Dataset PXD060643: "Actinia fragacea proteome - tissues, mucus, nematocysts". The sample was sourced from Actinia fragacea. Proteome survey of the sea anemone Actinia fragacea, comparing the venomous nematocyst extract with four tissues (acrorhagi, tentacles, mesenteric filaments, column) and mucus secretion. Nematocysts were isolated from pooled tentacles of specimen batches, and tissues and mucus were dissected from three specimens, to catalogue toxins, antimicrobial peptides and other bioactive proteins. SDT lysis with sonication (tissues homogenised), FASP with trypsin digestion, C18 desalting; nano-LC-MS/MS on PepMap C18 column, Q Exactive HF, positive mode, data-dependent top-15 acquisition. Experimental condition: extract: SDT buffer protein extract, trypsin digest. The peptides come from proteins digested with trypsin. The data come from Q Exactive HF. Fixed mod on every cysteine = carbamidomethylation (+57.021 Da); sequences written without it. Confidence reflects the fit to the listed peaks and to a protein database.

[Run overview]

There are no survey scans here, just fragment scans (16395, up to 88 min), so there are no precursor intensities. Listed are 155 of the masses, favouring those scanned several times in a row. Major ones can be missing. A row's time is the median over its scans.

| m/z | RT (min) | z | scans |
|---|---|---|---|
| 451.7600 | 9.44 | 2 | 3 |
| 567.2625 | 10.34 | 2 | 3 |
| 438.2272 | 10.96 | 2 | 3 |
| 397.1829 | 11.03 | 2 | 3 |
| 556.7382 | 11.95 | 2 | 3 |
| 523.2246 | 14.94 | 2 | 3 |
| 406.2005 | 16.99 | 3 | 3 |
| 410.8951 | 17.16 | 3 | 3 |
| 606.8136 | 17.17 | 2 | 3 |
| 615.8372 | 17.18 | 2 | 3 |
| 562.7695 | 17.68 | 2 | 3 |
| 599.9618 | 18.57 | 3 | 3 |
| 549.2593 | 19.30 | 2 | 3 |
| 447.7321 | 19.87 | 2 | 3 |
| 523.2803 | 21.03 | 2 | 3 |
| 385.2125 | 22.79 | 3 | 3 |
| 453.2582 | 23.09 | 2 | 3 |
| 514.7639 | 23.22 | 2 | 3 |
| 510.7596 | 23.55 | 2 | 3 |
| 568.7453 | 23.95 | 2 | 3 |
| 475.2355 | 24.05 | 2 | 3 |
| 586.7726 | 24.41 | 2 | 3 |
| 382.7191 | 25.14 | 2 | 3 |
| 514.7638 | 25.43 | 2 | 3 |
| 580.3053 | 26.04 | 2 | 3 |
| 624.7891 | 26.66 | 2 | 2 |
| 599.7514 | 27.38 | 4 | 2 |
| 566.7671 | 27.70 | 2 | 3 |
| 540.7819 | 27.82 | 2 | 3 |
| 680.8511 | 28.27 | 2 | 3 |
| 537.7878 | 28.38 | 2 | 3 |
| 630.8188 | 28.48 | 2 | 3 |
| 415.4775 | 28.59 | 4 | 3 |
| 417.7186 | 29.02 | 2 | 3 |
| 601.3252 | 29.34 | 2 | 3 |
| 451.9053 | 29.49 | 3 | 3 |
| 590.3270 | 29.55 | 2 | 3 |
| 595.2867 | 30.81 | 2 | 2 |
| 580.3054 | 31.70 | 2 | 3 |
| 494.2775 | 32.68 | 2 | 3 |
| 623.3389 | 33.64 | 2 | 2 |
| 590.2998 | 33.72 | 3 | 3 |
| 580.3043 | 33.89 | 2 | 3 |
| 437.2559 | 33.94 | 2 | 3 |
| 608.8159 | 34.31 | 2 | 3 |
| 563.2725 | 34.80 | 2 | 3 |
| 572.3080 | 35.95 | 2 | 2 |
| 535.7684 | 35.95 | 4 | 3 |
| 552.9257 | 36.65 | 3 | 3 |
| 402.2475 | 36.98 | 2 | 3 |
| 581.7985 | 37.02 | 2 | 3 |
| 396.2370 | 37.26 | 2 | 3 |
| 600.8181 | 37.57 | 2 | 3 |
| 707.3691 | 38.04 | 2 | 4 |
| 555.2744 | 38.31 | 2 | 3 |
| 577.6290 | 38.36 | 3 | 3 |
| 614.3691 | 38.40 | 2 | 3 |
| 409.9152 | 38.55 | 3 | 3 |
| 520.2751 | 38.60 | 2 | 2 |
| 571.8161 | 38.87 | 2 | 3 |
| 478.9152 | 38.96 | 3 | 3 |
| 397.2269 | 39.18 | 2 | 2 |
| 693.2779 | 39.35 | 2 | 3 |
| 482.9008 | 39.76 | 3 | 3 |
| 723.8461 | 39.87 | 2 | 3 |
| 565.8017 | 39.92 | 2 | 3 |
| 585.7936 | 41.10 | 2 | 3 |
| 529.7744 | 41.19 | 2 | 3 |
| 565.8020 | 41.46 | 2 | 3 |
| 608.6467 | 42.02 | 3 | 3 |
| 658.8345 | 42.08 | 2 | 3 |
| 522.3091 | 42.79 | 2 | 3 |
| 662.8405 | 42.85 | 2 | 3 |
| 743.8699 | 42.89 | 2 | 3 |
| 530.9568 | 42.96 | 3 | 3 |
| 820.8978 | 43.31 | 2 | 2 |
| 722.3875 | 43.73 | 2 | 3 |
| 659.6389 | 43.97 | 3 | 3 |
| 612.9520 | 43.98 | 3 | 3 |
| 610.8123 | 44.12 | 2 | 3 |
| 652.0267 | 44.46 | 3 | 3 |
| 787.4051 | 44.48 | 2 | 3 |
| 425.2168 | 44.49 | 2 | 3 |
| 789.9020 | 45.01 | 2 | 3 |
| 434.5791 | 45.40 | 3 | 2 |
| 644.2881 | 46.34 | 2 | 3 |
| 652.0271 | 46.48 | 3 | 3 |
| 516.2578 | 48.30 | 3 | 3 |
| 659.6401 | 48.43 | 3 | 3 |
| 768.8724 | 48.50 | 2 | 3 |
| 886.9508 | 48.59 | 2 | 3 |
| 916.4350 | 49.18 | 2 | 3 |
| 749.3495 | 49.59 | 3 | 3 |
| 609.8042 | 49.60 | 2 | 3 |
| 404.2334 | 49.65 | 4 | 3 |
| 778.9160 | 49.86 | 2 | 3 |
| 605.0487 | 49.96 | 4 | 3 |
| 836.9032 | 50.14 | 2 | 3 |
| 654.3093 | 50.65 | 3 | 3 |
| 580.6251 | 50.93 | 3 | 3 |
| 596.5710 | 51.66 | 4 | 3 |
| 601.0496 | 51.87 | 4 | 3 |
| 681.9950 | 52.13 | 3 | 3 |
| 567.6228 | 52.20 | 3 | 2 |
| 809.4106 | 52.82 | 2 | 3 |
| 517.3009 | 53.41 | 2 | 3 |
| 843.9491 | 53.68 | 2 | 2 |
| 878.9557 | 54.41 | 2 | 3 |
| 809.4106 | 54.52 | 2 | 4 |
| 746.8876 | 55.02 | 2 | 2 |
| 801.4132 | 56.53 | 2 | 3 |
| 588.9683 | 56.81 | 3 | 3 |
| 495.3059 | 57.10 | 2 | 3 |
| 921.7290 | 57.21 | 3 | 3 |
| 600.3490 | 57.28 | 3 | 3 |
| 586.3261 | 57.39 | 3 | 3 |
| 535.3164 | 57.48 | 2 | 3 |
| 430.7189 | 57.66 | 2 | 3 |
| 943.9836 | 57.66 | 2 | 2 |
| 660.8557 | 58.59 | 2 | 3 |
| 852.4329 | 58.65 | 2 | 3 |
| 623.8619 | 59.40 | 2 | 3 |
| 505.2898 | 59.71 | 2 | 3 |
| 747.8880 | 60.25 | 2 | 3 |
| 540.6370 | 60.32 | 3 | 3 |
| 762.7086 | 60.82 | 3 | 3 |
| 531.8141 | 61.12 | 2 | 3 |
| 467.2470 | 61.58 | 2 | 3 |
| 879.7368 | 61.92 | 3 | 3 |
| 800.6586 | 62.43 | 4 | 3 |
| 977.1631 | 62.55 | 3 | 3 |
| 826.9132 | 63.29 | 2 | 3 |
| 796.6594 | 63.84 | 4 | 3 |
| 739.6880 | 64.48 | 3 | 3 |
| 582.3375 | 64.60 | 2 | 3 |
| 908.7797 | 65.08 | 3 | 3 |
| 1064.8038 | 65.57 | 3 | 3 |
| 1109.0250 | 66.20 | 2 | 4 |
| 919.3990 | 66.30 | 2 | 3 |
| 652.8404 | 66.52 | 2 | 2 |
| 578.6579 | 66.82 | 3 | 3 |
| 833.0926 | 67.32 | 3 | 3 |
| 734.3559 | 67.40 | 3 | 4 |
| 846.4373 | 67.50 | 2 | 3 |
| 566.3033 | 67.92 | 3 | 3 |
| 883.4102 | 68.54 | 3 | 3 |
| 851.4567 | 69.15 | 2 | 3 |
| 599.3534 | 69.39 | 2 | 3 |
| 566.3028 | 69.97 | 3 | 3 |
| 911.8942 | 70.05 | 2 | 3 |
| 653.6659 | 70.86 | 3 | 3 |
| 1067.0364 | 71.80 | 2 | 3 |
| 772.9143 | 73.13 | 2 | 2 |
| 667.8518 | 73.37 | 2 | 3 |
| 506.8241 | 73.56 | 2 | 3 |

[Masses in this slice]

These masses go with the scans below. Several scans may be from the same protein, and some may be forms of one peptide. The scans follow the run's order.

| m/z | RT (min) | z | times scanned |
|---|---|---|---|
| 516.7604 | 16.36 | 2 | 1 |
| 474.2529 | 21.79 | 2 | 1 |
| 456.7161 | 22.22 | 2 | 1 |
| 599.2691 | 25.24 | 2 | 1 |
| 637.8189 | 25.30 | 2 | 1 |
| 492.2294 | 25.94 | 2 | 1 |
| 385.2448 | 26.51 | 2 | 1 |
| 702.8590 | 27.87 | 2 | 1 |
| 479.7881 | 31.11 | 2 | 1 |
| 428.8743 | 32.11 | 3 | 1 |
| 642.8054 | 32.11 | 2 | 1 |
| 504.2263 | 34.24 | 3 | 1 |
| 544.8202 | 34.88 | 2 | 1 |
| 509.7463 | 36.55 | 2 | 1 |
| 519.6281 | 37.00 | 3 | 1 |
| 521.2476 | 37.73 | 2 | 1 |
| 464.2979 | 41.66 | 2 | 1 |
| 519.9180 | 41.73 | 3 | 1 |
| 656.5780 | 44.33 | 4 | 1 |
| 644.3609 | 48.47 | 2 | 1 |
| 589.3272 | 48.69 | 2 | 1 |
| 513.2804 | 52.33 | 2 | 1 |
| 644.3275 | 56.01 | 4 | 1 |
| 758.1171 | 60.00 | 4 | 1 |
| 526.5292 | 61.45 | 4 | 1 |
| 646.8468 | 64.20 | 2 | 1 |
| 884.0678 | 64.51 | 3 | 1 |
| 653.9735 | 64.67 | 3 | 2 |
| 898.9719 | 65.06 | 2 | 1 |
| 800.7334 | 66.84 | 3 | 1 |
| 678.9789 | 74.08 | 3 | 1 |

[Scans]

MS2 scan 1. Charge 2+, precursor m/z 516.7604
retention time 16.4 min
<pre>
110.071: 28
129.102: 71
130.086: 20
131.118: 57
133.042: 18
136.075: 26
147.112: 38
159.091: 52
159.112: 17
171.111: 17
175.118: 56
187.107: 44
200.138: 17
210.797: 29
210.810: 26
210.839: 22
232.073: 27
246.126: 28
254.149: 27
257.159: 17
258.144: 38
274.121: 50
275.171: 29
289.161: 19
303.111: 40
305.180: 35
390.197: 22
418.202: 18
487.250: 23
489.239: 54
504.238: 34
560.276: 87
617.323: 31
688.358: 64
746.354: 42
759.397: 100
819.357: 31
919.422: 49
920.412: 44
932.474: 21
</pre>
Match: ICAALNDQK 0.99
Fragment assignments:
129.10 y(1)-H2O
130.09 y(1)-NH3
133.04 immonium C(cam)
147.11 y(1)
246.13 a(2)
257.16 y(2)-H2O
258.14 y(2)-NH3
274.12 b(2)
275.17 y(2)
303.11 internal CAA
390.20 y(3)
504.24 y(4)
617.32 y(5)
688.36 y(6)
759.40 y(7)
919.42 y(8)

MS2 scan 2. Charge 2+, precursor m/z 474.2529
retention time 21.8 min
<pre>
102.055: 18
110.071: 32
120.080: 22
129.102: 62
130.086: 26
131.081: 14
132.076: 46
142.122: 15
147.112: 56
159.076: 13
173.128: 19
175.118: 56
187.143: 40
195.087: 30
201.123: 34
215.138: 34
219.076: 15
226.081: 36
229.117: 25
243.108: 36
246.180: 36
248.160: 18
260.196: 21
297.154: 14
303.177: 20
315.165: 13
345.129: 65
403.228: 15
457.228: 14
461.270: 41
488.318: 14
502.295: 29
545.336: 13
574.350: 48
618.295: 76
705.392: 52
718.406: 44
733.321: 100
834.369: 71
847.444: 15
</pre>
Match: NQMISNLK 0.99
Fragment assignments:
129.10 y(1)-H2O
130.09 y(1)-NH3
147.11 y(1)
226.08 b(2)-NH3
243.11 b(2)
260.20 y(2)
297.15 internal ISN-H2O
315.17 internal ISN
461.27 y(4)
574.35 y(5)
705.39 y(6)

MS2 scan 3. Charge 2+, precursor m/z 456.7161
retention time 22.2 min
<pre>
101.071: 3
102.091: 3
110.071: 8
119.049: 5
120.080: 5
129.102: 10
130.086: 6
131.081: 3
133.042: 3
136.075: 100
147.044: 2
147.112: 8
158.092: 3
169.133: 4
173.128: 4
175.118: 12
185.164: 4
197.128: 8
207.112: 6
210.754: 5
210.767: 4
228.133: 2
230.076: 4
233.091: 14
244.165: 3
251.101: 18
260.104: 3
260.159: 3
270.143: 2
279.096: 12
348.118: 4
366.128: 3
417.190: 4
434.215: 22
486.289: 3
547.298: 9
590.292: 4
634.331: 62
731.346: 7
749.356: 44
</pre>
Match: YDSICVR 0.99
Fragment assignments:
133.04 immonium C(cam)
136.08 immonium Y
158.09 y(1)-NH3
175.12 y(1)
251.10 a(2)
260.10 internal CV
279.10 b(2)
348.12 b(3)-H2O
366.13 b(3)
417.19 y(3)-NH3
434.22 y(3)
547.30 y(4)
634.33 y(5)
731.35 y(6)-H2O
749.36 y(6)

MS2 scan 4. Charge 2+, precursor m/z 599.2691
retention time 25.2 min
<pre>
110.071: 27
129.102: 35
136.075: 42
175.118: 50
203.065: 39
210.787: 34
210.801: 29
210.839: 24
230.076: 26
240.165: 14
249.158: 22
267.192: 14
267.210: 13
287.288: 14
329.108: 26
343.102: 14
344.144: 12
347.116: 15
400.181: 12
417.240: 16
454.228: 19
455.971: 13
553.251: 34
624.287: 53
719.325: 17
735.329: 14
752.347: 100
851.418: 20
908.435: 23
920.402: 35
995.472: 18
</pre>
Match: SDSGVQACFAR 0.99
Fragment assignments:
175.12 y(1)
203.07 b(2)
329.11 b(4)-H2O
347.12 b(4)
553.25 y(4)
624.29 y(5)
752.35 y(6)
851.42 y(7)
908.44 y(8)
995.47 y(9)

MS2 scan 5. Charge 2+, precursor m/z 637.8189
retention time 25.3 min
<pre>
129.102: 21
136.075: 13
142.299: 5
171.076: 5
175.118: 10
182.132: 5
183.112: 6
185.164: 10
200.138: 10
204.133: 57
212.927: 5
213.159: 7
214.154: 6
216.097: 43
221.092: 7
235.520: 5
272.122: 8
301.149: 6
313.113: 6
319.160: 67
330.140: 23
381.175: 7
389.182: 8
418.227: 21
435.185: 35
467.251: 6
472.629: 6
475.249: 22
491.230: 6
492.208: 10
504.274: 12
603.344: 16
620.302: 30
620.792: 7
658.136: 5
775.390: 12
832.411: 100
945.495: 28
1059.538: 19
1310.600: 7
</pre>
Match: TNNLGGDVTVER 0.99
Fragment assignments:
175.12 y(1)
216.10 b(2)
272.12 internal GDV
313.11 b(3)-NH3
330.14 b(3)
504.27 y(4)
603.34 y(5)
775.39 y(7)
832.41 y(8)
945.50 y(9)
1059.54 y(10)

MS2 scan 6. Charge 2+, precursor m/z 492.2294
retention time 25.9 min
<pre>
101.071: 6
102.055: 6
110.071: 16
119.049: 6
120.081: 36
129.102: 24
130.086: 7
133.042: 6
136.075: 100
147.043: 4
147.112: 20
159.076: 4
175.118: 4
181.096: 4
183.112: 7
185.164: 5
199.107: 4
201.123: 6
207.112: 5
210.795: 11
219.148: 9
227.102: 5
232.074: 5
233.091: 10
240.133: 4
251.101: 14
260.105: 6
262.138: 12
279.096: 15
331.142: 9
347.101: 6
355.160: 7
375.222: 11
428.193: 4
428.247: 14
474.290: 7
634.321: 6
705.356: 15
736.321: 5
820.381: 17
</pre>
Match: YDACVLDK 0.99
Fragment assignments:
129.10 y(1)-H2O
130.09 y(1)-NH3
133.04 immonium C(cam)
136.08 immonium Y
147.11 y(1)
232.07 internal AC
251.10 a(2)
260.11 internal CV
262.14 y(2)
279.10 b(2)
331.14 internal ACV
347.10 internal DAC
375.22 y(3)
474.29 y(4)
634.32 y(5)
705.36 y(6)
820.38 y(7)

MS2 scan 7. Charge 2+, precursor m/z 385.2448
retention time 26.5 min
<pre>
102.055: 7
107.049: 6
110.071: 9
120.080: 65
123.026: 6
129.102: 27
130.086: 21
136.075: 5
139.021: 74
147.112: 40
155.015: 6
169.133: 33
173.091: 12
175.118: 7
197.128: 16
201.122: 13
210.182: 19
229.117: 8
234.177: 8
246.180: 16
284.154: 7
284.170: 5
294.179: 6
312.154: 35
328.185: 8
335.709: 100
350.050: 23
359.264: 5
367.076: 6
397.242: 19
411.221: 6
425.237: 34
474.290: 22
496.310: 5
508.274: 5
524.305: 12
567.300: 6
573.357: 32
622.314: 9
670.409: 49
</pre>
Match: VPDVIVK 0.70 or VPVDIVK 0.15
Fragment assignments for the leading candidate:
129.10 y(1)-H2O
130.09 y(1)-NH3
147.11 y(1)
169.13 a(2)
197.13 b(2)
246.18 y(2)
312.15 b(3)
328.19 internal DVI
335.71 y(6)²⁺
359.26 y(3)
411.22 b(4)
425.24 internal PDVI
496.31 a(5)
524.31 b(5)
573.36 y(5)
670.41 y(6)

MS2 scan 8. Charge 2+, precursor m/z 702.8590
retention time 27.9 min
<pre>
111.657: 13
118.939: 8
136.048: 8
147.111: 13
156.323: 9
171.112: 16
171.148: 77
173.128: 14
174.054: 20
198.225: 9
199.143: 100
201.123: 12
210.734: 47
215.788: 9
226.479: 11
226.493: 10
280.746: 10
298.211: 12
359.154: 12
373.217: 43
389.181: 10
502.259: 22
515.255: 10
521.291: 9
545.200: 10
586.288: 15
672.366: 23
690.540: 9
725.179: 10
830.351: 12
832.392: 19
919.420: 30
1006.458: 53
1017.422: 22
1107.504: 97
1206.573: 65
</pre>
Match: VVVTSSCGIEPTR 0.99
Fragment assignments:
171.11 internal GI
171.15 a(2)
173.13 internal VT-CO
199.14 b(2)
201.12 internal VT
298.21 b(3)
373.22 y(3)
502.26 y(4)
672.37 y(6)
832.39 y(7)
919.42 y(8)
1006.46 y(9)
1107.50 y(10)
1206.57 y(11)

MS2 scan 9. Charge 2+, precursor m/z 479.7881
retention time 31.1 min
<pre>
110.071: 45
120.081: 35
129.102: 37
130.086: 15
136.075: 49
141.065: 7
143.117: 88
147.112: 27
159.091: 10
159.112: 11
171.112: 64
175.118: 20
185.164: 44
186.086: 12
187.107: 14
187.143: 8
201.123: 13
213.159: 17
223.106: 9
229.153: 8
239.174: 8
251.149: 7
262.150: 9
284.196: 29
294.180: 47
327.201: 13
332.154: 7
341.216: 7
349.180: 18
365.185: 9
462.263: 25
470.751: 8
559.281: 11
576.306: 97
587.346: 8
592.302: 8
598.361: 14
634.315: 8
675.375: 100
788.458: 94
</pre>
Match: AVIVNLSSR 0.99
Fragment assignments:
143.12 a(2)
171.11 b(2)
175.12 y(1)
185.16 internal VI-CO
201.12 internal LS
213.16 internal VI
262.15 y(2)
284.20 b(3)
327.20 internal IVN
332.15 y(3)-NH3
349.18 y(3)
462.26 y(4)
559.28 y(5)-NH3
576.31 y(5)
675.38 y(6)
788.46 y(7)

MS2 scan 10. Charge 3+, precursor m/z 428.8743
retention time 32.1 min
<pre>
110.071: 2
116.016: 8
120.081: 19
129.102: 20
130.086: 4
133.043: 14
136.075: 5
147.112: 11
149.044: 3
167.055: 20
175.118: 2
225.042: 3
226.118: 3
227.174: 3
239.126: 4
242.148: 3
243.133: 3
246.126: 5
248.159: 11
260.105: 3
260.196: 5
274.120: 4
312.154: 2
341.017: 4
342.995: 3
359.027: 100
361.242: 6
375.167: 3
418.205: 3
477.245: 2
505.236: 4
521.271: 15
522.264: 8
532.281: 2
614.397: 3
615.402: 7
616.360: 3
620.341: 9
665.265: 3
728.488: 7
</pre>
Match: DKGGFCVCLTK 0.99
Fragment assignments:
120.08 immonium F
129.10 y(1)-H2O
130.09 y(1)-NH3
133.04 immonium C(cam)
147.11 y(1)
226.12 b(2)-H2O
248.16 y(2)
361.24 y(3)
375.17 internal CLT
477.25 a(5)
505.24 b(5)
521.27 y(4)
620.34 y(5)
665.27 b(6)

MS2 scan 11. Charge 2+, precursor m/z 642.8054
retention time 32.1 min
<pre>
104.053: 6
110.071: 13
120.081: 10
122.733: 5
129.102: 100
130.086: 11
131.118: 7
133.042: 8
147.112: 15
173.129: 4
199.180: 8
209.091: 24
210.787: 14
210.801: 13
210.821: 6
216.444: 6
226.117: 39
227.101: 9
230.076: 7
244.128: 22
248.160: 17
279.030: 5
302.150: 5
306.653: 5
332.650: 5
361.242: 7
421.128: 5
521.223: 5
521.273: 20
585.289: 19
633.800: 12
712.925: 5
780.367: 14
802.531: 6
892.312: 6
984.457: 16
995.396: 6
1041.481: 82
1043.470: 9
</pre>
The same neutral mass as scan 10, at another charge and at about the same time. Shared peaks include scan 10's y(1), y(2), y(3) and y(4).
Match: DKGGFCVCLTK 0.99
Fragment assignments:
120.08 immonium F
129.10 y(1)-H2O
130.09 y(1)-NH3
133.04 immonium C(cam)
147.11 y(1)
226.12 b(2)-H2O
227.10 b(2)-NH3
244.13 b(2)
248.16 y(2)
361.24 y(3)
521.27 y(4)
585.29 y(10)²⁺
633.80 prec-H2O²⁺
780.37 y(6)
984.46 y(8)
1041.48 y(9)

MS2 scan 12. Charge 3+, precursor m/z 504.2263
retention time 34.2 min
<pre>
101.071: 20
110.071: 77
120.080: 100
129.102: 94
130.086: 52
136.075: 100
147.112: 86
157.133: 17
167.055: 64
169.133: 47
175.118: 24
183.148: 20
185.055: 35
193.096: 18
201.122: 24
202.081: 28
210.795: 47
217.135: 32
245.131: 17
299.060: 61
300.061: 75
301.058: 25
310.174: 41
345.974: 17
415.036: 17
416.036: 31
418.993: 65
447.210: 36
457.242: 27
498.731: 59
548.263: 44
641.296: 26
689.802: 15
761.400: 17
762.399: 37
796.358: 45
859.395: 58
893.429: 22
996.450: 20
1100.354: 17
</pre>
Match: DNGEVHECLFYK 0.99
Fragment assignments:
110.07 immonium H
120.08 immonium F
129.10 y(1)-H2O
130.09 y(1)-NH3
136.08 immonium Y
147.11 y(1)
202.08 a(2)
310.17 y(2)
457.24 y(3)
498.73 y(7)²⁺
548.26 y(8)²⁺
641.30 y(10)²⁺
689.80 y(11)-NH3²⁺
859.40 y(6)
996.45 y(7)

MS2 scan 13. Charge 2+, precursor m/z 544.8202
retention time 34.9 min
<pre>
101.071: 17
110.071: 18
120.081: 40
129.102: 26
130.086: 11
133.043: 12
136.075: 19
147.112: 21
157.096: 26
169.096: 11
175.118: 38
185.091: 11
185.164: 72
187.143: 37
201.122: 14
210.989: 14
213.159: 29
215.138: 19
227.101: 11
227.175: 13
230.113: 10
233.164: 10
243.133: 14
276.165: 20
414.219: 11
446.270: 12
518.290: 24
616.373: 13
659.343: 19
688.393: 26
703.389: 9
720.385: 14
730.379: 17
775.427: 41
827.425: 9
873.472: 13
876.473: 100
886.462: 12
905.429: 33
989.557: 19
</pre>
Match: VLTSGIIETR 0.99
Fragment assignments:
175.12 y(1)
185.16 a(2)
187.14 internal LT-CO
213.16 b(2)
215.14 internal LT
227.18 internal II
243.13 internal IE
276.17 y(2)
518.29 y(4)
688.39 y(6)
775.43 y(7)
876.47 y(8)
989.56 y(9)

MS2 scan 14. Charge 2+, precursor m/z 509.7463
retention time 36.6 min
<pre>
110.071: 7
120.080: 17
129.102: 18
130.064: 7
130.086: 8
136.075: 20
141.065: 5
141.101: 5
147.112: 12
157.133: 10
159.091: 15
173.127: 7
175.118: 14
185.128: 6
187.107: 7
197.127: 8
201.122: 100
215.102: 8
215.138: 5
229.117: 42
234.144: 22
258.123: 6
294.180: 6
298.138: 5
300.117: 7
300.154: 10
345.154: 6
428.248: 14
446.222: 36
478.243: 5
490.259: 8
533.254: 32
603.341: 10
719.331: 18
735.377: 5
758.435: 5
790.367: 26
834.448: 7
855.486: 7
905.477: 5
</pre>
Match: DLAWSPDSK 0.99
Fragment assignments:
129.10 y(1)-H2O
130.09 y(1)-NH3
147.11 y(1)
157.13 internal LA-CO
159.09 immonium W
185.13 internal LA
201.12 a(2)
215.10 y(4)-NH3²⁺
229.12 b(2)
234.14 y(2)
258.12 y(5)-H2O²⁺
300.12 internal SPD
300.15 b(3)
345.15 internal AWS
446.22 y(4)
533.25 y(5)
719.33 y(6)
790.37 y(7)

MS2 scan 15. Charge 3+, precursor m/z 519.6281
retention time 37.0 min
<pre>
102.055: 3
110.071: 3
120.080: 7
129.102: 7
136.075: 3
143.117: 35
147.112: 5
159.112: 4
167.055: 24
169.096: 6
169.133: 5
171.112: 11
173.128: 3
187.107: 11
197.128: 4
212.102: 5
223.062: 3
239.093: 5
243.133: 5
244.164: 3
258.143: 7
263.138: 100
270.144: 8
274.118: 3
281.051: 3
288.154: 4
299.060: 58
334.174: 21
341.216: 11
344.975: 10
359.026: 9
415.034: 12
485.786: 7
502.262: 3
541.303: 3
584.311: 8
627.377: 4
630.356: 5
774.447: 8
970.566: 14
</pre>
Match: AVSSLEPVFGTKPPK 0.99
Fragment assignments:
102.06 immonium E
120.08 immonium F
129.10 y(1)-H2O
143.12 a(2)
147.11 y(1)
171.11 b(2)
244.16 y(2)
258.14 b(3)
270.14 internal SSL-H2O
288.15 internal SSL
341.22 y(3)
485.79 y(9)²⁺
502.26 internal PVFGT
541.30 y(10)-H2O²⁺
627.38 y(6)
630.36 internal PVFGTK
774.45 y(7)
970.57 y(9)

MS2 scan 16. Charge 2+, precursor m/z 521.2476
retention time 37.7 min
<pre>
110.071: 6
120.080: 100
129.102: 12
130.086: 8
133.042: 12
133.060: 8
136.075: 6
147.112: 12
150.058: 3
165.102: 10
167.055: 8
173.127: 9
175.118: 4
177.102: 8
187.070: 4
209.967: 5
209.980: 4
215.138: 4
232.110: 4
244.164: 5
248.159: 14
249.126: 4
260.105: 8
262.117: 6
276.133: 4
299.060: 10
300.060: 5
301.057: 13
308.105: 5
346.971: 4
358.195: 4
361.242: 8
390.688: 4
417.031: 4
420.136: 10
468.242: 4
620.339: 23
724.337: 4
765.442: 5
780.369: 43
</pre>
Against scan 11, this peptide measures about 243.12 Da lighter. Shared peaks include scan 11's y(1), y(2), y(3) and y(6).
Match: GGFCVCLTK 0.99
Fragment assignments:
120.08 immonium F
129.10 y(1)-H2O
130.09 y(1)-NH3
133.04 immonium C(cam)
147.11 y(1)
215.14 internal LT
232.11 internal CV-CO
248.16 y(2)
260.11 internal CV
262.12 b(3)
308.11 internal FC
361.24 y(3)
390.69 y(6)²⁺
420.14 internal CVC
620.34 y(5)
780.37 y(6)

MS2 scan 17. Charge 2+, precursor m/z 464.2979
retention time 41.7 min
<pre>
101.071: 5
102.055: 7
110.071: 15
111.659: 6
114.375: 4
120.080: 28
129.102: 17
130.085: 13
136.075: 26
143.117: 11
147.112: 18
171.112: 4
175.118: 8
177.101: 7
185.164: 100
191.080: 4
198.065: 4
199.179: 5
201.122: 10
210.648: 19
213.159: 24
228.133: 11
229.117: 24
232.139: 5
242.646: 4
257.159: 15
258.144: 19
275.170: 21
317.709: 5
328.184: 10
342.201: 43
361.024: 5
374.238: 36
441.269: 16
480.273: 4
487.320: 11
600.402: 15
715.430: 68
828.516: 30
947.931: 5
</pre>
Match: VLDLIVQK 0.99
Fragment assignments:
101.07 immonium Q
129.10 y(1)-H2O
130.09 y(1)-NH3
147.11 y(1)
185.16 a(2)
201.12 internal LD-CO
213.16 b(2)
228.13 internal VQ
229.12 internal LD
257.16 y(2)-H2O
258.14 y(2)-NH3
275.17 y(2)
328.18 b(3)
342.20 internal LDL
374.24 y(3)
441.27 b(4)
487.32 y(4)
600.40 y(5)
715.43 y(6)
828.52 y(7)

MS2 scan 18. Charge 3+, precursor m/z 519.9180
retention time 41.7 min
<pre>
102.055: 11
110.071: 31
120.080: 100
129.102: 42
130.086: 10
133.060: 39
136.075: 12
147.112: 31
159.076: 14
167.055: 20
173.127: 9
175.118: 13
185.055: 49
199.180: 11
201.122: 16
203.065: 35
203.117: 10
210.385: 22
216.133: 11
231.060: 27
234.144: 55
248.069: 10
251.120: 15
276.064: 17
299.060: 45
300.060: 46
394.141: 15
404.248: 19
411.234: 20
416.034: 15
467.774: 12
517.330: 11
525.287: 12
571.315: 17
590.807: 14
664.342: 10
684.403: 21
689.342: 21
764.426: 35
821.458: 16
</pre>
Match: DDFMDIHIHTVSK 0.99
Fragment assignments:
110.07 immonium H
120.08 immonium F
129.10 y(1)-H2O
130.09 y(1)-NH3
147.11 y(1)
173.13 internal TV-CO
201.12 internal TV
203.07 a(2)
216.13 y(2)-H2O
231.06 b(2)
234.14 y(2)
394.14 internal DFM
411.23 y(7)²⁺
467.77 y(8)²⁺
525.29 y(9)²⁺
571.32 y(5)
590.81 y(10)²⁺
664.34 y(11)²⁺
684.40 y(6)
821.46 y(7)

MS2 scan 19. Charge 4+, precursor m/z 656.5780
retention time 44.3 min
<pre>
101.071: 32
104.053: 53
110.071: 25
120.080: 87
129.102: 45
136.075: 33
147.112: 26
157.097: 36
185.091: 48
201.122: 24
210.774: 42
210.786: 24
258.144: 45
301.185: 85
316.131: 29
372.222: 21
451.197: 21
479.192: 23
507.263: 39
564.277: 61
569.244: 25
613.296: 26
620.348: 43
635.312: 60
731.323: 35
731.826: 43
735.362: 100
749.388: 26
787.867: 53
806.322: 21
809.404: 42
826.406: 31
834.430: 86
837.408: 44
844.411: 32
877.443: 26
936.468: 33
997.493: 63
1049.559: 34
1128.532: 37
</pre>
Match: ANIYALEQEGCTHVVVTTACGSLK via the M+2 peak 0.55
Fragment assignments:
101.07 immonium Q
110.07 immonium H
129.10 y(1)-H2O
136.08 immonium Y
147.11 y(1)
564.28 y(5)
635.31 y(6)
837.41 y(8)
936.47 y(9)

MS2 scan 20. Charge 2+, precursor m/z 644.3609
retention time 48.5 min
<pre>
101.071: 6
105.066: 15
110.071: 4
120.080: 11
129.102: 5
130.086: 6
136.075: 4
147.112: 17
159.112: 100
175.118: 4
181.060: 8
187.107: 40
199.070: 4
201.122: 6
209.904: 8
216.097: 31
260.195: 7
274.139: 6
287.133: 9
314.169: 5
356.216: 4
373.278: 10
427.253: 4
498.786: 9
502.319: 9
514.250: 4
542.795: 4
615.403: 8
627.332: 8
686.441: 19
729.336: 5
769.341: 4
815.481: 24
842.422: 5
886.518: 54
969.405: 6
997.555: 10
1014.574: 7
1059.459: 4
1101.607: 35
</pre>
Match: SVSQAEALELIK 0.99
Fragment assignments:
101.07 immonium Q
129.10 y(1)-H2O
130.09 y(1)-NH3
147.11 y(1)
159.11 a(2)
187.11 b(2)
216.10 internal SQ
260.20 y(2)
274.14 b(3)
287.13 internal SQA
314.17 internal EAL
356.22 internal LEL
373.28 y(3)
427.25 internal ALEL
498.79 y(9)-H2O²⁺
502.32 y(4)
542.80 y(10)-NH3²⁺
615.40 y(5)
686.44 y(6)
815.48 y(7)
886.52 y(8)
997.56 y(9)-NH3
1014.57 y(9)
1101.61 y(10)

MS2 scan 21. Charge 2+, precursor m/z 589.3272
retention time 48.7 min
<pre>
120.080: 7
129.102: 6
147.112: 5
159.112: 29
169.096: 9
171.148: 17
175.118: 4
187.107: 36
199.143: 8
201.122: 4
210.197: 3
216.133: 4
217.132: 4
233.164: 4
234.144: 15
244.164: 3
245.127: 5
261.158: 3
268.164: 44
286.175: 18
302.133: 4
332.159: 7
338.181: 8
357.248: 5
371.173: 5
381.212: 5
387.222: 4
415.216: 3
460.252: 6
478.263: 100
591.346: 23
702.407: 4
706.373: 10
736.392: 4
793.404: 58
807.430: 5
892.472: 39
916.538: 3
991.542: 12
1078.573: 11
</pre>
Match: VSVVSDIPFSK 0.99
Fragment assignments:
120.08 immonium F
129.10 y(1)-H2O
147.11 y(1)
159.11 a(2)
169.10 b(2)-H2O
171.15 internal VV-CO
187.11 b(2)
199.14 internal VV
216.13 y(2)-H2O
217.13 internal PF-CO
234.14 y(2)
245.13 internal PF
268.16 b(3)-H2O
286.18 b(3)
302.13 internal VSD
332.16 internal PFS
381.21 y(3)
415.22 internal VSDI
460.25 y(4)-H2O
478.26 y(4)
591.35 y(5)
706.37 y(6)
793.40 y(7)
892.47 y(8)
991.54 y(9)
1078.57 y(10)

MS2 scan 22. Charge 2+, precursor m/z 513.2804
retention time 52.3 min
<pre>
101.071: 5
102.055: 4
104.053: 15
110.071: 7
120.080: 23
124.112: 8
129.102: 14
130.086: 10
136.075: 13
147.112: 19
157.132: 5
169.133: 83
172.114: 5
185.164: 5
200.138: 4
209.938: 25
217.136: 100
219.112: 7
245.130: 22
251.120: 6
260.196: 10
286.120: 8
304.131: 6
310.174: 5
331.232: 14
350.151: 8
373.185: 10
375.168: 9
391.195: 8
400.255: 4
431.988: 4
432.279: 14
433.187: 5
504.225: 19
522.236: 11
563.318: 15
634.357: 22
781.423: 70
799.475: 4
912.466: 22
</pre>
Match: IMFAMTAIK 0.99
Fragment assignments:
104.05 immonium M
120.08 immonium F
129.10 y(1)-H2O
130.09 y(1)-NH3
147.11 y(1)
217.14 a(2)
219.11 internal FA
245.13 b(2)
260.20 y(2)
286.12 internal AMT-H2O
304.13 internal AMT
331.23 y(3)
350.15 internal MFA
375.17 internal AMTA
432.28 y(4)
563.32 y(5)
634.36 y(6)
781.42 y(7)
912.47 y(8)

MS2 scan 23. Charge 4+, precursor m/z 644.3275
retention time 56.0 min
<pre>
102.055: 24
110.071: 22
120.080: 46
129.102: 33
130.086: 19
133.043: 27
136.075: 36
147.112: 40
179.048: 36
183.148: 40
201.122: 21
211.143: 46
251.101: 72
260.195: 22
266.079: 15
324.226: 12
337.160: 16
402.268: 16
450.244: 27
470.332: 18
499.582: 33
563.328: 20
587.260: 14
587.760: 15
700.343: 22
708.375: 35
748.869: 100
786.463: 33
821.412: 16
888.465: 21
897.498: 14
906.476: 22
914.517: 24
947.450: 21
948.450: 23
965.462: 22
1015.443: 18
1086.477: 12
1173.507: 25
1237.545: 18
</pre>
Match: AQHLLEESGLPLISAHDMDDAAIK 0.99
Fragment assignments:
102.06 immonium E
110.07 immonium H
129.10 y(1)-H2O
130.09 y(1)-NH3
147.11 y(1)
183.15 internal LP-CO
201.12 internal IS
211.14 internal LP
260.20 y(2)
324.23 internal LPL
337.16 b(3)
402.27 y(4)
450.24 b(4)
499.58 y(14)³⁺
563.33 b(5)
587.26 y(11)²⁺
587.76 y(11)²⁺+i
700.34 y(13)²⁺
748.87 y(14)²⁺
821.41 b(7)
947.45 b(9)-H2O
948.45 b(9)-H2O+i
965.46 b(9)
1015.44 y(9)
1086.48 y(10)
1173.51 y(11)

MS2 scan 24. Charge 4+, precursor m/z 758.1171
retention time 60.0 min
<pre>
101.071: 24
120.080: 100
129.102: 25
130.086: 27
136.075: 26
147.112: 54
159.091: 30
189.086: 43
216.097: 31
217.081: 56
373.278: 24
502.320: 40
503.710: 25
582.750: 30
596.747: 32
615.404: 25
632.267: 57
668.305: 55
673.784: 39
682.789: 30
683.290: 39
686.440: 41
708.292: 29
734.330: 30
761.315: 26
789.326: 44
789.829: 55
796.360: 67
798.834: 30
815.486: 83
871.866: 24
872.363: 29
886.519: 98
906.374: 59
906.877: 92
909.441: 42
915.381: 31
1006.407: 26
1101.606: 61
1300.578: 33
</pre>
Compared with scan 20, this peptide measures about 1741.73 Da heavier. Recurring here: scan 20's y(1), y(3), y(4), y(5), y(6), y(7), y(8) and y(10).
Match: AAIHGHDGSCWATSSGFSVSQAEALELIK 0.99
Fragment assignments:
101.07 immonium Q
120.08 immonium F
129.10 y(1)-H2O
130.09 y(1)-NH3
147.11 y(1)
159.09 immonium W
189.09 internal TS
216.10 internal SQ
373.28 y(3)
502.32 y(4)
503.71 b(10)²⁺
596.75 b(11)²⁺
615.40 y(5)
632.27 b(12)²⁺
673.78 b(13)-H2O²⁺
682.79 b(13)²⁺
683.29 b(13)²⁺+i
686.44 y(6)
789.33 b(16)-H2O²⁺
789.83 b(16)-H2O²⁺+i
815.49 y(7)
871.87 b(17)²⁺
872.36 b(17)²⁺+i
886.52 y(8)
906.37 b(18)-H2O²⁺
906.88 b(18)-H2O²⁺+i
915.38 b(18)²⁺
1006.41 b(10)
1101.61 y(10)
Apparently also in the isolation window: SEEDFIQFMNEK, 2+, precursor 758.84. Ions: b(2) 217.08, y(5) 668.31, y(6) 796.36, y(7) 909.44, y(10) 1300.58

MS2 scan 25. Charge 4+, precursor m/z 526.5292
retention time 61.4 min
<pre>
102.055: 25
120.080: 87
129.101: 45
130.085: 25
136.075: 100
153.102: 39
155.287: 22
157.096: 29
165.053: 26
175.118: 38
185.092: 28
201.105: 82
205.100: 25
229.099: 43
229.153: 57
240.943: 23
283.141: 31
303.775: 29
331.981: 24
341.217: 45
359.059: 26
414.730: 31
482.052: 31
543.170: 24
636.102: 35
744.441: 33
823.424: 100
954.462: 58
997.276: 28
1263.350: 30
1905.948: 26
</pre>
Match: no confident match

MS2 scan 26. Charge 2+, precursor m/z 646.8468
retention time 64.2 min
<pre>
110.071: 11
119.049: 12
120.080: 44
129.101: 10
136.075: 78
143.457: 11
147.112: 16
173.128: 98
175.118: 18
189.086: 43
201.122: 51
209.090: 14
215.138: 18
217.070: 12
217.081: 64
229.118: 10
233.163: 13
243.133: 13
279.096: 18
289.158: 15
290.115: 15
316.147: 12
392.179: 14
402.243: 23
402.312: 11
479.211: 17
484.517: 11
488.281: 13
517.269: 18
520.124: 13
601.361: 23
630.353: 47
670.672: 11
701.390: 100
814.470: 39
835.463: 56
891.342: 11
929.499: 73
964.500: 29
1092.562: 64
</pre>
Match: SLYDIAIDLNR 0.99
Fragment assignments:
136.08 immonium Y
173.13 a(2)
175.12 y(1)
201.12 b(2)
229.12 internal DI
279.10 internal YD
289.16 y(2)
392.18 internal LYD
402.24 y(3)
479.21 b(4)
517.27 y(4)
630.35 y(5)
701.39 y(6)
814.47 y(7)
929.50 y(8)
1092.56 y(9)

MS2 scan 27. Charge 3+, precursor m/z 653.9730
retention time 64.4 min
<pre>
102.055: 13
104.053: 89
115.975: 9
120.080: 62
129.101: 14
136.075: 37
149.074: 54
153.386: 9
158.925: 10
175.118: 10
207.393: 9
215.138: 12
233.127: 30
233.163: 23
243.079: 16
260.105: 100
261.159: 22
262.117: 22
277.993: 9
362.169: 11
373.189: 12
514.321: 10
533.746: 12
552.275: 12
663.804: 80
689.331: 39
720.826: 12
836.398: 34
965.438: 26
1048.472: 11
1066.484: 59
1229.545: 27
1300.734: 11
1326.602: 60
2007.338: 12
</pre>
Match: MQIFNPYTEFHEFTR 0.99
Fragment assignments:
102.06 immonium E
104.05 immonium M
120.08 immonium F
136.08 immonium Y
175.12 y(1)
233.16 internal IF-CO
243.08 b(2)-NH3
260.11 b(2)
261.16 internal IF
262.12 internal FN
362.17 internal PYT
373.19 b(3)
533.75 y(8)²⁺
552.28 y(4)
663.80 y(10)²⁺
689.33 y(5)
720.83 y(11)²⁺
836.40 y(6)
965.44 y(7)
1048.47 y(8)-H2O
1066.48 y(8)
1229.55 y(9)
1326.60 y(10)

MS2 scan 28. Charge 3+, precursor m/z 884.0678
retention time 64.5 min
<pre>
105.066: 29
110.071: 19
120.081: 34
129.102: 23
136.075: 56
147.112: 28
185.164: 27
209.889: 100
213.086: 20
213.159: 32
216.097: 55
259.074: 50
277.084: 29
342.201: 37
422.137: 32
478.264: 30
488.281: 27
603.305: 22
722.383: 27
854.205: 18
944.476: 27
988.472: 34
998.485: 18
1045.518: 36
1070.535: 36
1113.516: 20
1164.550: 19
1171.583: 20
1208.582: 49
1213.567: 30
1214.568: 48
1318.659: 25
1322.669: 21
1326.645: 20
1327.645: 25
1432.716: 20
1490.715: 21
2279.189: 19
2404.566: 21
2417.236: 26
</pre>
Match: SQSEEDPGEMELFTPNHPFPFSK 0.90
Fragment assignments:
110.07 immonium H
120.08 immonium F
129.10 y(1)-H2O
147.11 y(1)
216.10 b(2)
478.26 y(4)
722.38 y(6)
1070.54 y(9)
1171.58 y(10)
1318.66 y(11)

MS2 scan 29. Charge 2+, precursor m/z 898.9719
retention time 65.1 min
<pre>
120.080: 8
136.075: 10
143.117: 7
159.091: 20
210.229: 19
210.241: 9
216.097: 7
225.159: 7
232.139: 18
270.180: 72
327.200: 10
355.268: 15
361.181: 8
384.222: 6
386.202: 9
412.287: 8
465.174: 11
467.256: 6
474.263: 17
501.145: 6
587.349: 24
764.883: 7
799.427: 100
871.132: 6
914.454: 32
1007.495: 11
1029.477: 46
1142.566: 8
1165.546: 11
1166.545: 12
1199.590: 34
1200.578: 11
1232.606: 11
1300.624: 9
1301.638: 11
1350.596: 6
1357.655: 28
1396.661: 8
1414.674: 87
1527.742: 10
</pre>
Match: VGIIGGTGIDDPDILEGR 0.99
Fragment assignments:
216.10 internal GGT
232.14 y(2)
270.18 b(3)
361.18 y(3)
474.26 y(4)
587.35 y(5)
799.43 y(7)
914.45 y(8)
1029.48 y(9)
1142.57 y(10)
1199.59 y(11)
1300.62 y(12)
1357.66 y(13)
1396.66 y(14)-H2O
1414.67 y(14)
1527.74 y(15)

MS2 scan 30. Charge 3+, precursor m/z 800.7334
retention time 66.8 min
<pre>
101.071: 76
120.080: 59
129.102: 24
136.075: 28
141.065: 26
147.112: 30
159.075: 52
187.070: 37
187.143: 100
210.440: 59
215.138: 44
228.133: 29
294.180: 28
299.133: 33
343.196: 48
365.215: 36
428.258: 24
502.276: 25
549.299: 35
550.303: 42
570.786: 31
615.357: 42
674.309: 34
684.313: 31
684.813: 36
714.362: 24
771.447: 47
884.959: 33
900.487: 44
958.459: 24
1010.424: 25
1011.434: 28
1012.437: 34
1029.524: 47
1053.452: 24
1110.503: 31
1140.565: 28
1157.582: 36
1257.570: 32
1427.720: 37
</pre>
Match: GEPSNFLDLGGGVQEEGVLHAFK 0.99
Fragment assignments:
101.07 immonium Q
120.08 immonium F
129.10 y(1)-H2O
147.11 y(1)
159.08 a(2)
187.07 b(2)
228.13 internal VQ
294.18 y(2)
299.13 internal PSN
365.22 y(3)
502.28 y(4)
570.79 y(10)-NH3²⁺
615.36 y(5)
674.31 internal PSNFLD
714.36 y(14)²⁺
771.45 y(7)
884.96 y(17)²⁺
900.49 y(8)
1029.52 y(9)
1140.57 y(10)-NH3
1157.58 y(10)
1427.72 y(14)

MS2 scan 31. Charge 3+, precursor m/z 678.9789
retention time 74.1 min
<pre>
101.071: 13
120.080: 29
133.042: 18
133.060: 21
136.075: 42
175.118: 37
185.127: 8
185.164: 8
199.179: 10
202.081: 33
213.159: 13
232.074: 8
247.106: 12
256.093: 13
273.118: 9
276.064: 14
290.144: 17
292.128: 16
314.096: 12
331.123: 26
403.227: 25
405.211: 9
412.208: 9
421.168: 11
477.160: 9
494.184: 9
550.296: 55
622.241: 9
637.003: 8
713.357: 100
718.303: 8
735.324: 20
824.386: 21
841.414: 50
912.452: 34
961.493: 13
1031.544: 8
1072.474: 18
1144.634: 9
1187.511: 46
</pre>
Match: SNEYQLIDCAQYFLDR 0.99
Fragment assignments:
101.07 immonium Q
120.08 immonium F
133.04 immonium C(cam)
136.08 immonium Y
175.12 y(1)
202.08 b(2)
232.07 internal CA
273.12 y(2)-NH3
276.06 internal DC
290.14 y(2)
292.13 internal YQ
314.10 b(3)-NH3
331.12 b(3)
403.23 y(3)
405.21 internal YQL
412.21 y(6)-H2O²⁺
421.17 internal EYQ
477.16 b(4)-NH3
494.18 b(4)
550.30 y(4)
622.24 b(5)
713.36 y(5)
718.30 b(6)-NH3
735.32 b(6)
824.39 y(6)-NH3
841.41 y(6)
912.45 y(7)
1072.47 y(8)
1187.51 y(9)

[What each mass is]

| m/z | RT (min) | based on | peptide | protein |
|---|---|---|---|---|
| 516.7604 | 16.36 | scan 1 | ICAALNDQK | Methyltransferase-like protein 27 (A0A6P8IHB2) |
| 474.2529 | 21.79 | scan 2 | NQMISNLK | Heat shock 70 kDa protein 4-like isoform X1 (A0A6P8I4K5) |
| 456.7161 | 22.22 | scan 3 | YDSICVR | Deleted in malignant brain tumors 1 protein-like (A0A6P8IDD0) |
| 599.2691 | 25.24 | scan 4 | SDSGVQACFAR | Guanine nucleotide-binding protein G(I) subunit alpha (A0A6P8IXW1) |
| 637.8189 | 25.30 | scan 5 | TNNLGGDVTVER | Large ribosomal subunit protein eL22 (A0A6P8IIW2) |
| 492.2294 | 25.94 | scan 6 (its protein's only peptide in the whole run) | YDACVLDK | NADH dehydrogenase [ubiquinone] 1 alpha subcomplex subunit 8 (A0A6P8HVU3) (rests on one peptide) |
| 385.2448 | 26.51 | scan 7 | VPDVIVK (uncertain) | - |
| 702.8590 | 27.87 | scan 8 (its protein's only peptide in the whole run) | VVVTSSCGIEPTR | Acyl-CoA synthetase short-chain family member 3, mitochondrial (A0A6P8H0F5) (rests on one peptide) |
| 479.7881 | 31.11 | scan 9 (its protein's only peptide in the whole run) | AVIVNLSSR | Uncharacterized protein LOC116296429 (A0A6P8HY88) (rests on one peptide) |
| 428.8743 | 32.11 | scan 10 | DKGGFCVCLTK | Profilin (A0A6P8IC35) |
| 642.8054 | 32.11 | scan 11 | DKGGFCVCLTK | Profilin (A0A6P8IC35) |
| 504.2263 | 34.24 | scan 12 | DNGEVHECLFYK | Collagen triple helix repeat-containing protein 1-like isoform X1 (A0A6P8I4T5) |
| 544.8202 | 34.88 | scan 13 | VLTSGIIETR | Guanine nucleotide-binding protein G(s) subunit alpha (A0A6P8HSU1) |
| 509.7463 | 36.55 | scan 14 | DLAWSPDSK | Actin-interacting protein 1 (A0A6P8ICY5) |
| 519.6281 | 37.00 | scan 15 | AVSSLEPVFGTKPPK | Deleted in malignant brain tumors 1 protein-like (A0A6P8IDD0) |
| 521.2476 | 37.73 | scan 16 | GGFCVCLTK | Profilin (A0A6P8IC35) |
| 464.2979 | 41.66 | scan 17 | VLDLIVQK | Heat shock 70 kDa protein 4-like isoform X1 (A0A6P8I4K5) |
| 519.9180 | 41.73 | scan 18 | DDFMDIHIHTVSK | Deleted in malignant brain tumors 1 protein-like (A0A6P8IDD0) |
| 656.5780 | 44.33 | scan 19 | ANIYALEQEGCTHVVVTTACGSLK via the M+2 peak (uncertain) | S-methyl-5'-thioadenosine phosphorylase (A0A6P8I522), if the peptide is right |
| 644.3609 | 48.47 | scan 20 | SVSQAEALELIK | Profilin (A0A6P8IC35) |
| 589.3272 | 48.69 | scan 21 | VSVVSDIPFSK | Large ribosomal subunit protein eL22 (A0A6P8IIW2) |
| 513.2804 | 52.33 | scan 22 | IMFAMTAIK | Small ribosomal subunit protein uS13 (A0A6P8IFF3) |
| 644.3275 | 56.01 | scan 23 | AQHLLEESGLPLISAHDMDDAAIK | Succinate--CoA ligase [GDP-forming] subunit beta, mitochondrial (A0A6P8IUW5) |
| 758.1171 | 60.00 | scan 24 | AAIHGHDGSCWATSSGFSVSQAEALELIK | Profilin (A0A6P8IC35) |
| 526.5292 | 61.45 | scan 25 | unknown | - |
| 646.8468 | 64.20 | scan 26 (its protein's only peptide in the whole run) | SLYDIAIDLNR | Dihydrolipoamide acetyltransferase component of pyruvate dehydrogenase complex (A0A6P8IQC1) (rests on one peptide) |
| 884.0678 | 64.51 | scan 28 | SQSEEDPGEMELFTPNHPFPFSK | Heat shock 70 kDa protein 4-like isoform X1 (A0A6P8I4K5) |
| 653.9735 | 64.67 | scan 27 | MQIFNPYTEFHEFTR | EF-hand domain-containing protein D2-like (A0A6P8HVH6) |
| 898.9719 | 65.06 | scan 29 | VGIIGGTGIDDPDILEGR | S-methyl-5'-thioadenosine phosphorylase (A0A6P8I522) |
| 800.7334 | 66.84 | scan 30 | GEPSNFLDLGGGVQEEGVLHAFK | Succinate--CoA ligase [GDP-forming] subunit beta, mitochondrial (A0A6P8IUW5) |
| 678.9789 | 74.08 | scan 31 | SNEYQLIDCAQYFLDR | Guanine nucleotide-binding protein G(s) subunit alpha (A0A6P8HSU1) |

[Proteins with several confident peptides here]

- Scans 2, 17 and 28: 3 peptides of Heat shock 70 kDa protein 4-like isoform X1 (LOC116299018, A0A6P8I4K5, Actinia tenebrosa). These scans cover residues 54-61, 406-428 and 714-721 of its 843 residues.
- Scans 3, 15 and 18: 3 peptides of Deleted in malignant brain tumors 1 protein-like (LOC116299620, A0A6P8IDD0, Actinia tenebrosa). These scans cover residues 40-52, 802-808 and 1490-1504 of its 1963 residues.
- Scans 5 and 21: 2 peptides of Large ribosomal subunit protein eL22 (LOC116301760, A0A6P8IIW2, Actinia tenebrosa). These scans cover residues 50-61 and 66-76 of its 126 residues.
- Scans 10, 11, 16, 20 and 24: 4 peptides of Profilin (LOC116300304, A0A6P8IC35, Actinia tenebrosa). These scans cover residues 20-48 and 83-93 of its 127 residues.
- Scans 13 and 31: 2 peptides of Guanine nucleotide-binding protein G(s) subunit alpha (LOC116292545, A0A6P8HSU1, Actinia tenebrosa). These scans cover residues 149-164 and 185-194 of its 377 residues.
- Scans 23 and 30: 2 peptides of Succinate--CoA ligase [GDP-forming] subunit beta, mitochondrial (LOC116305138, A0A6P8IUW5, Actinia tenebrosa). These scans cover residues 329-351 and 405-428 of its 435 residues.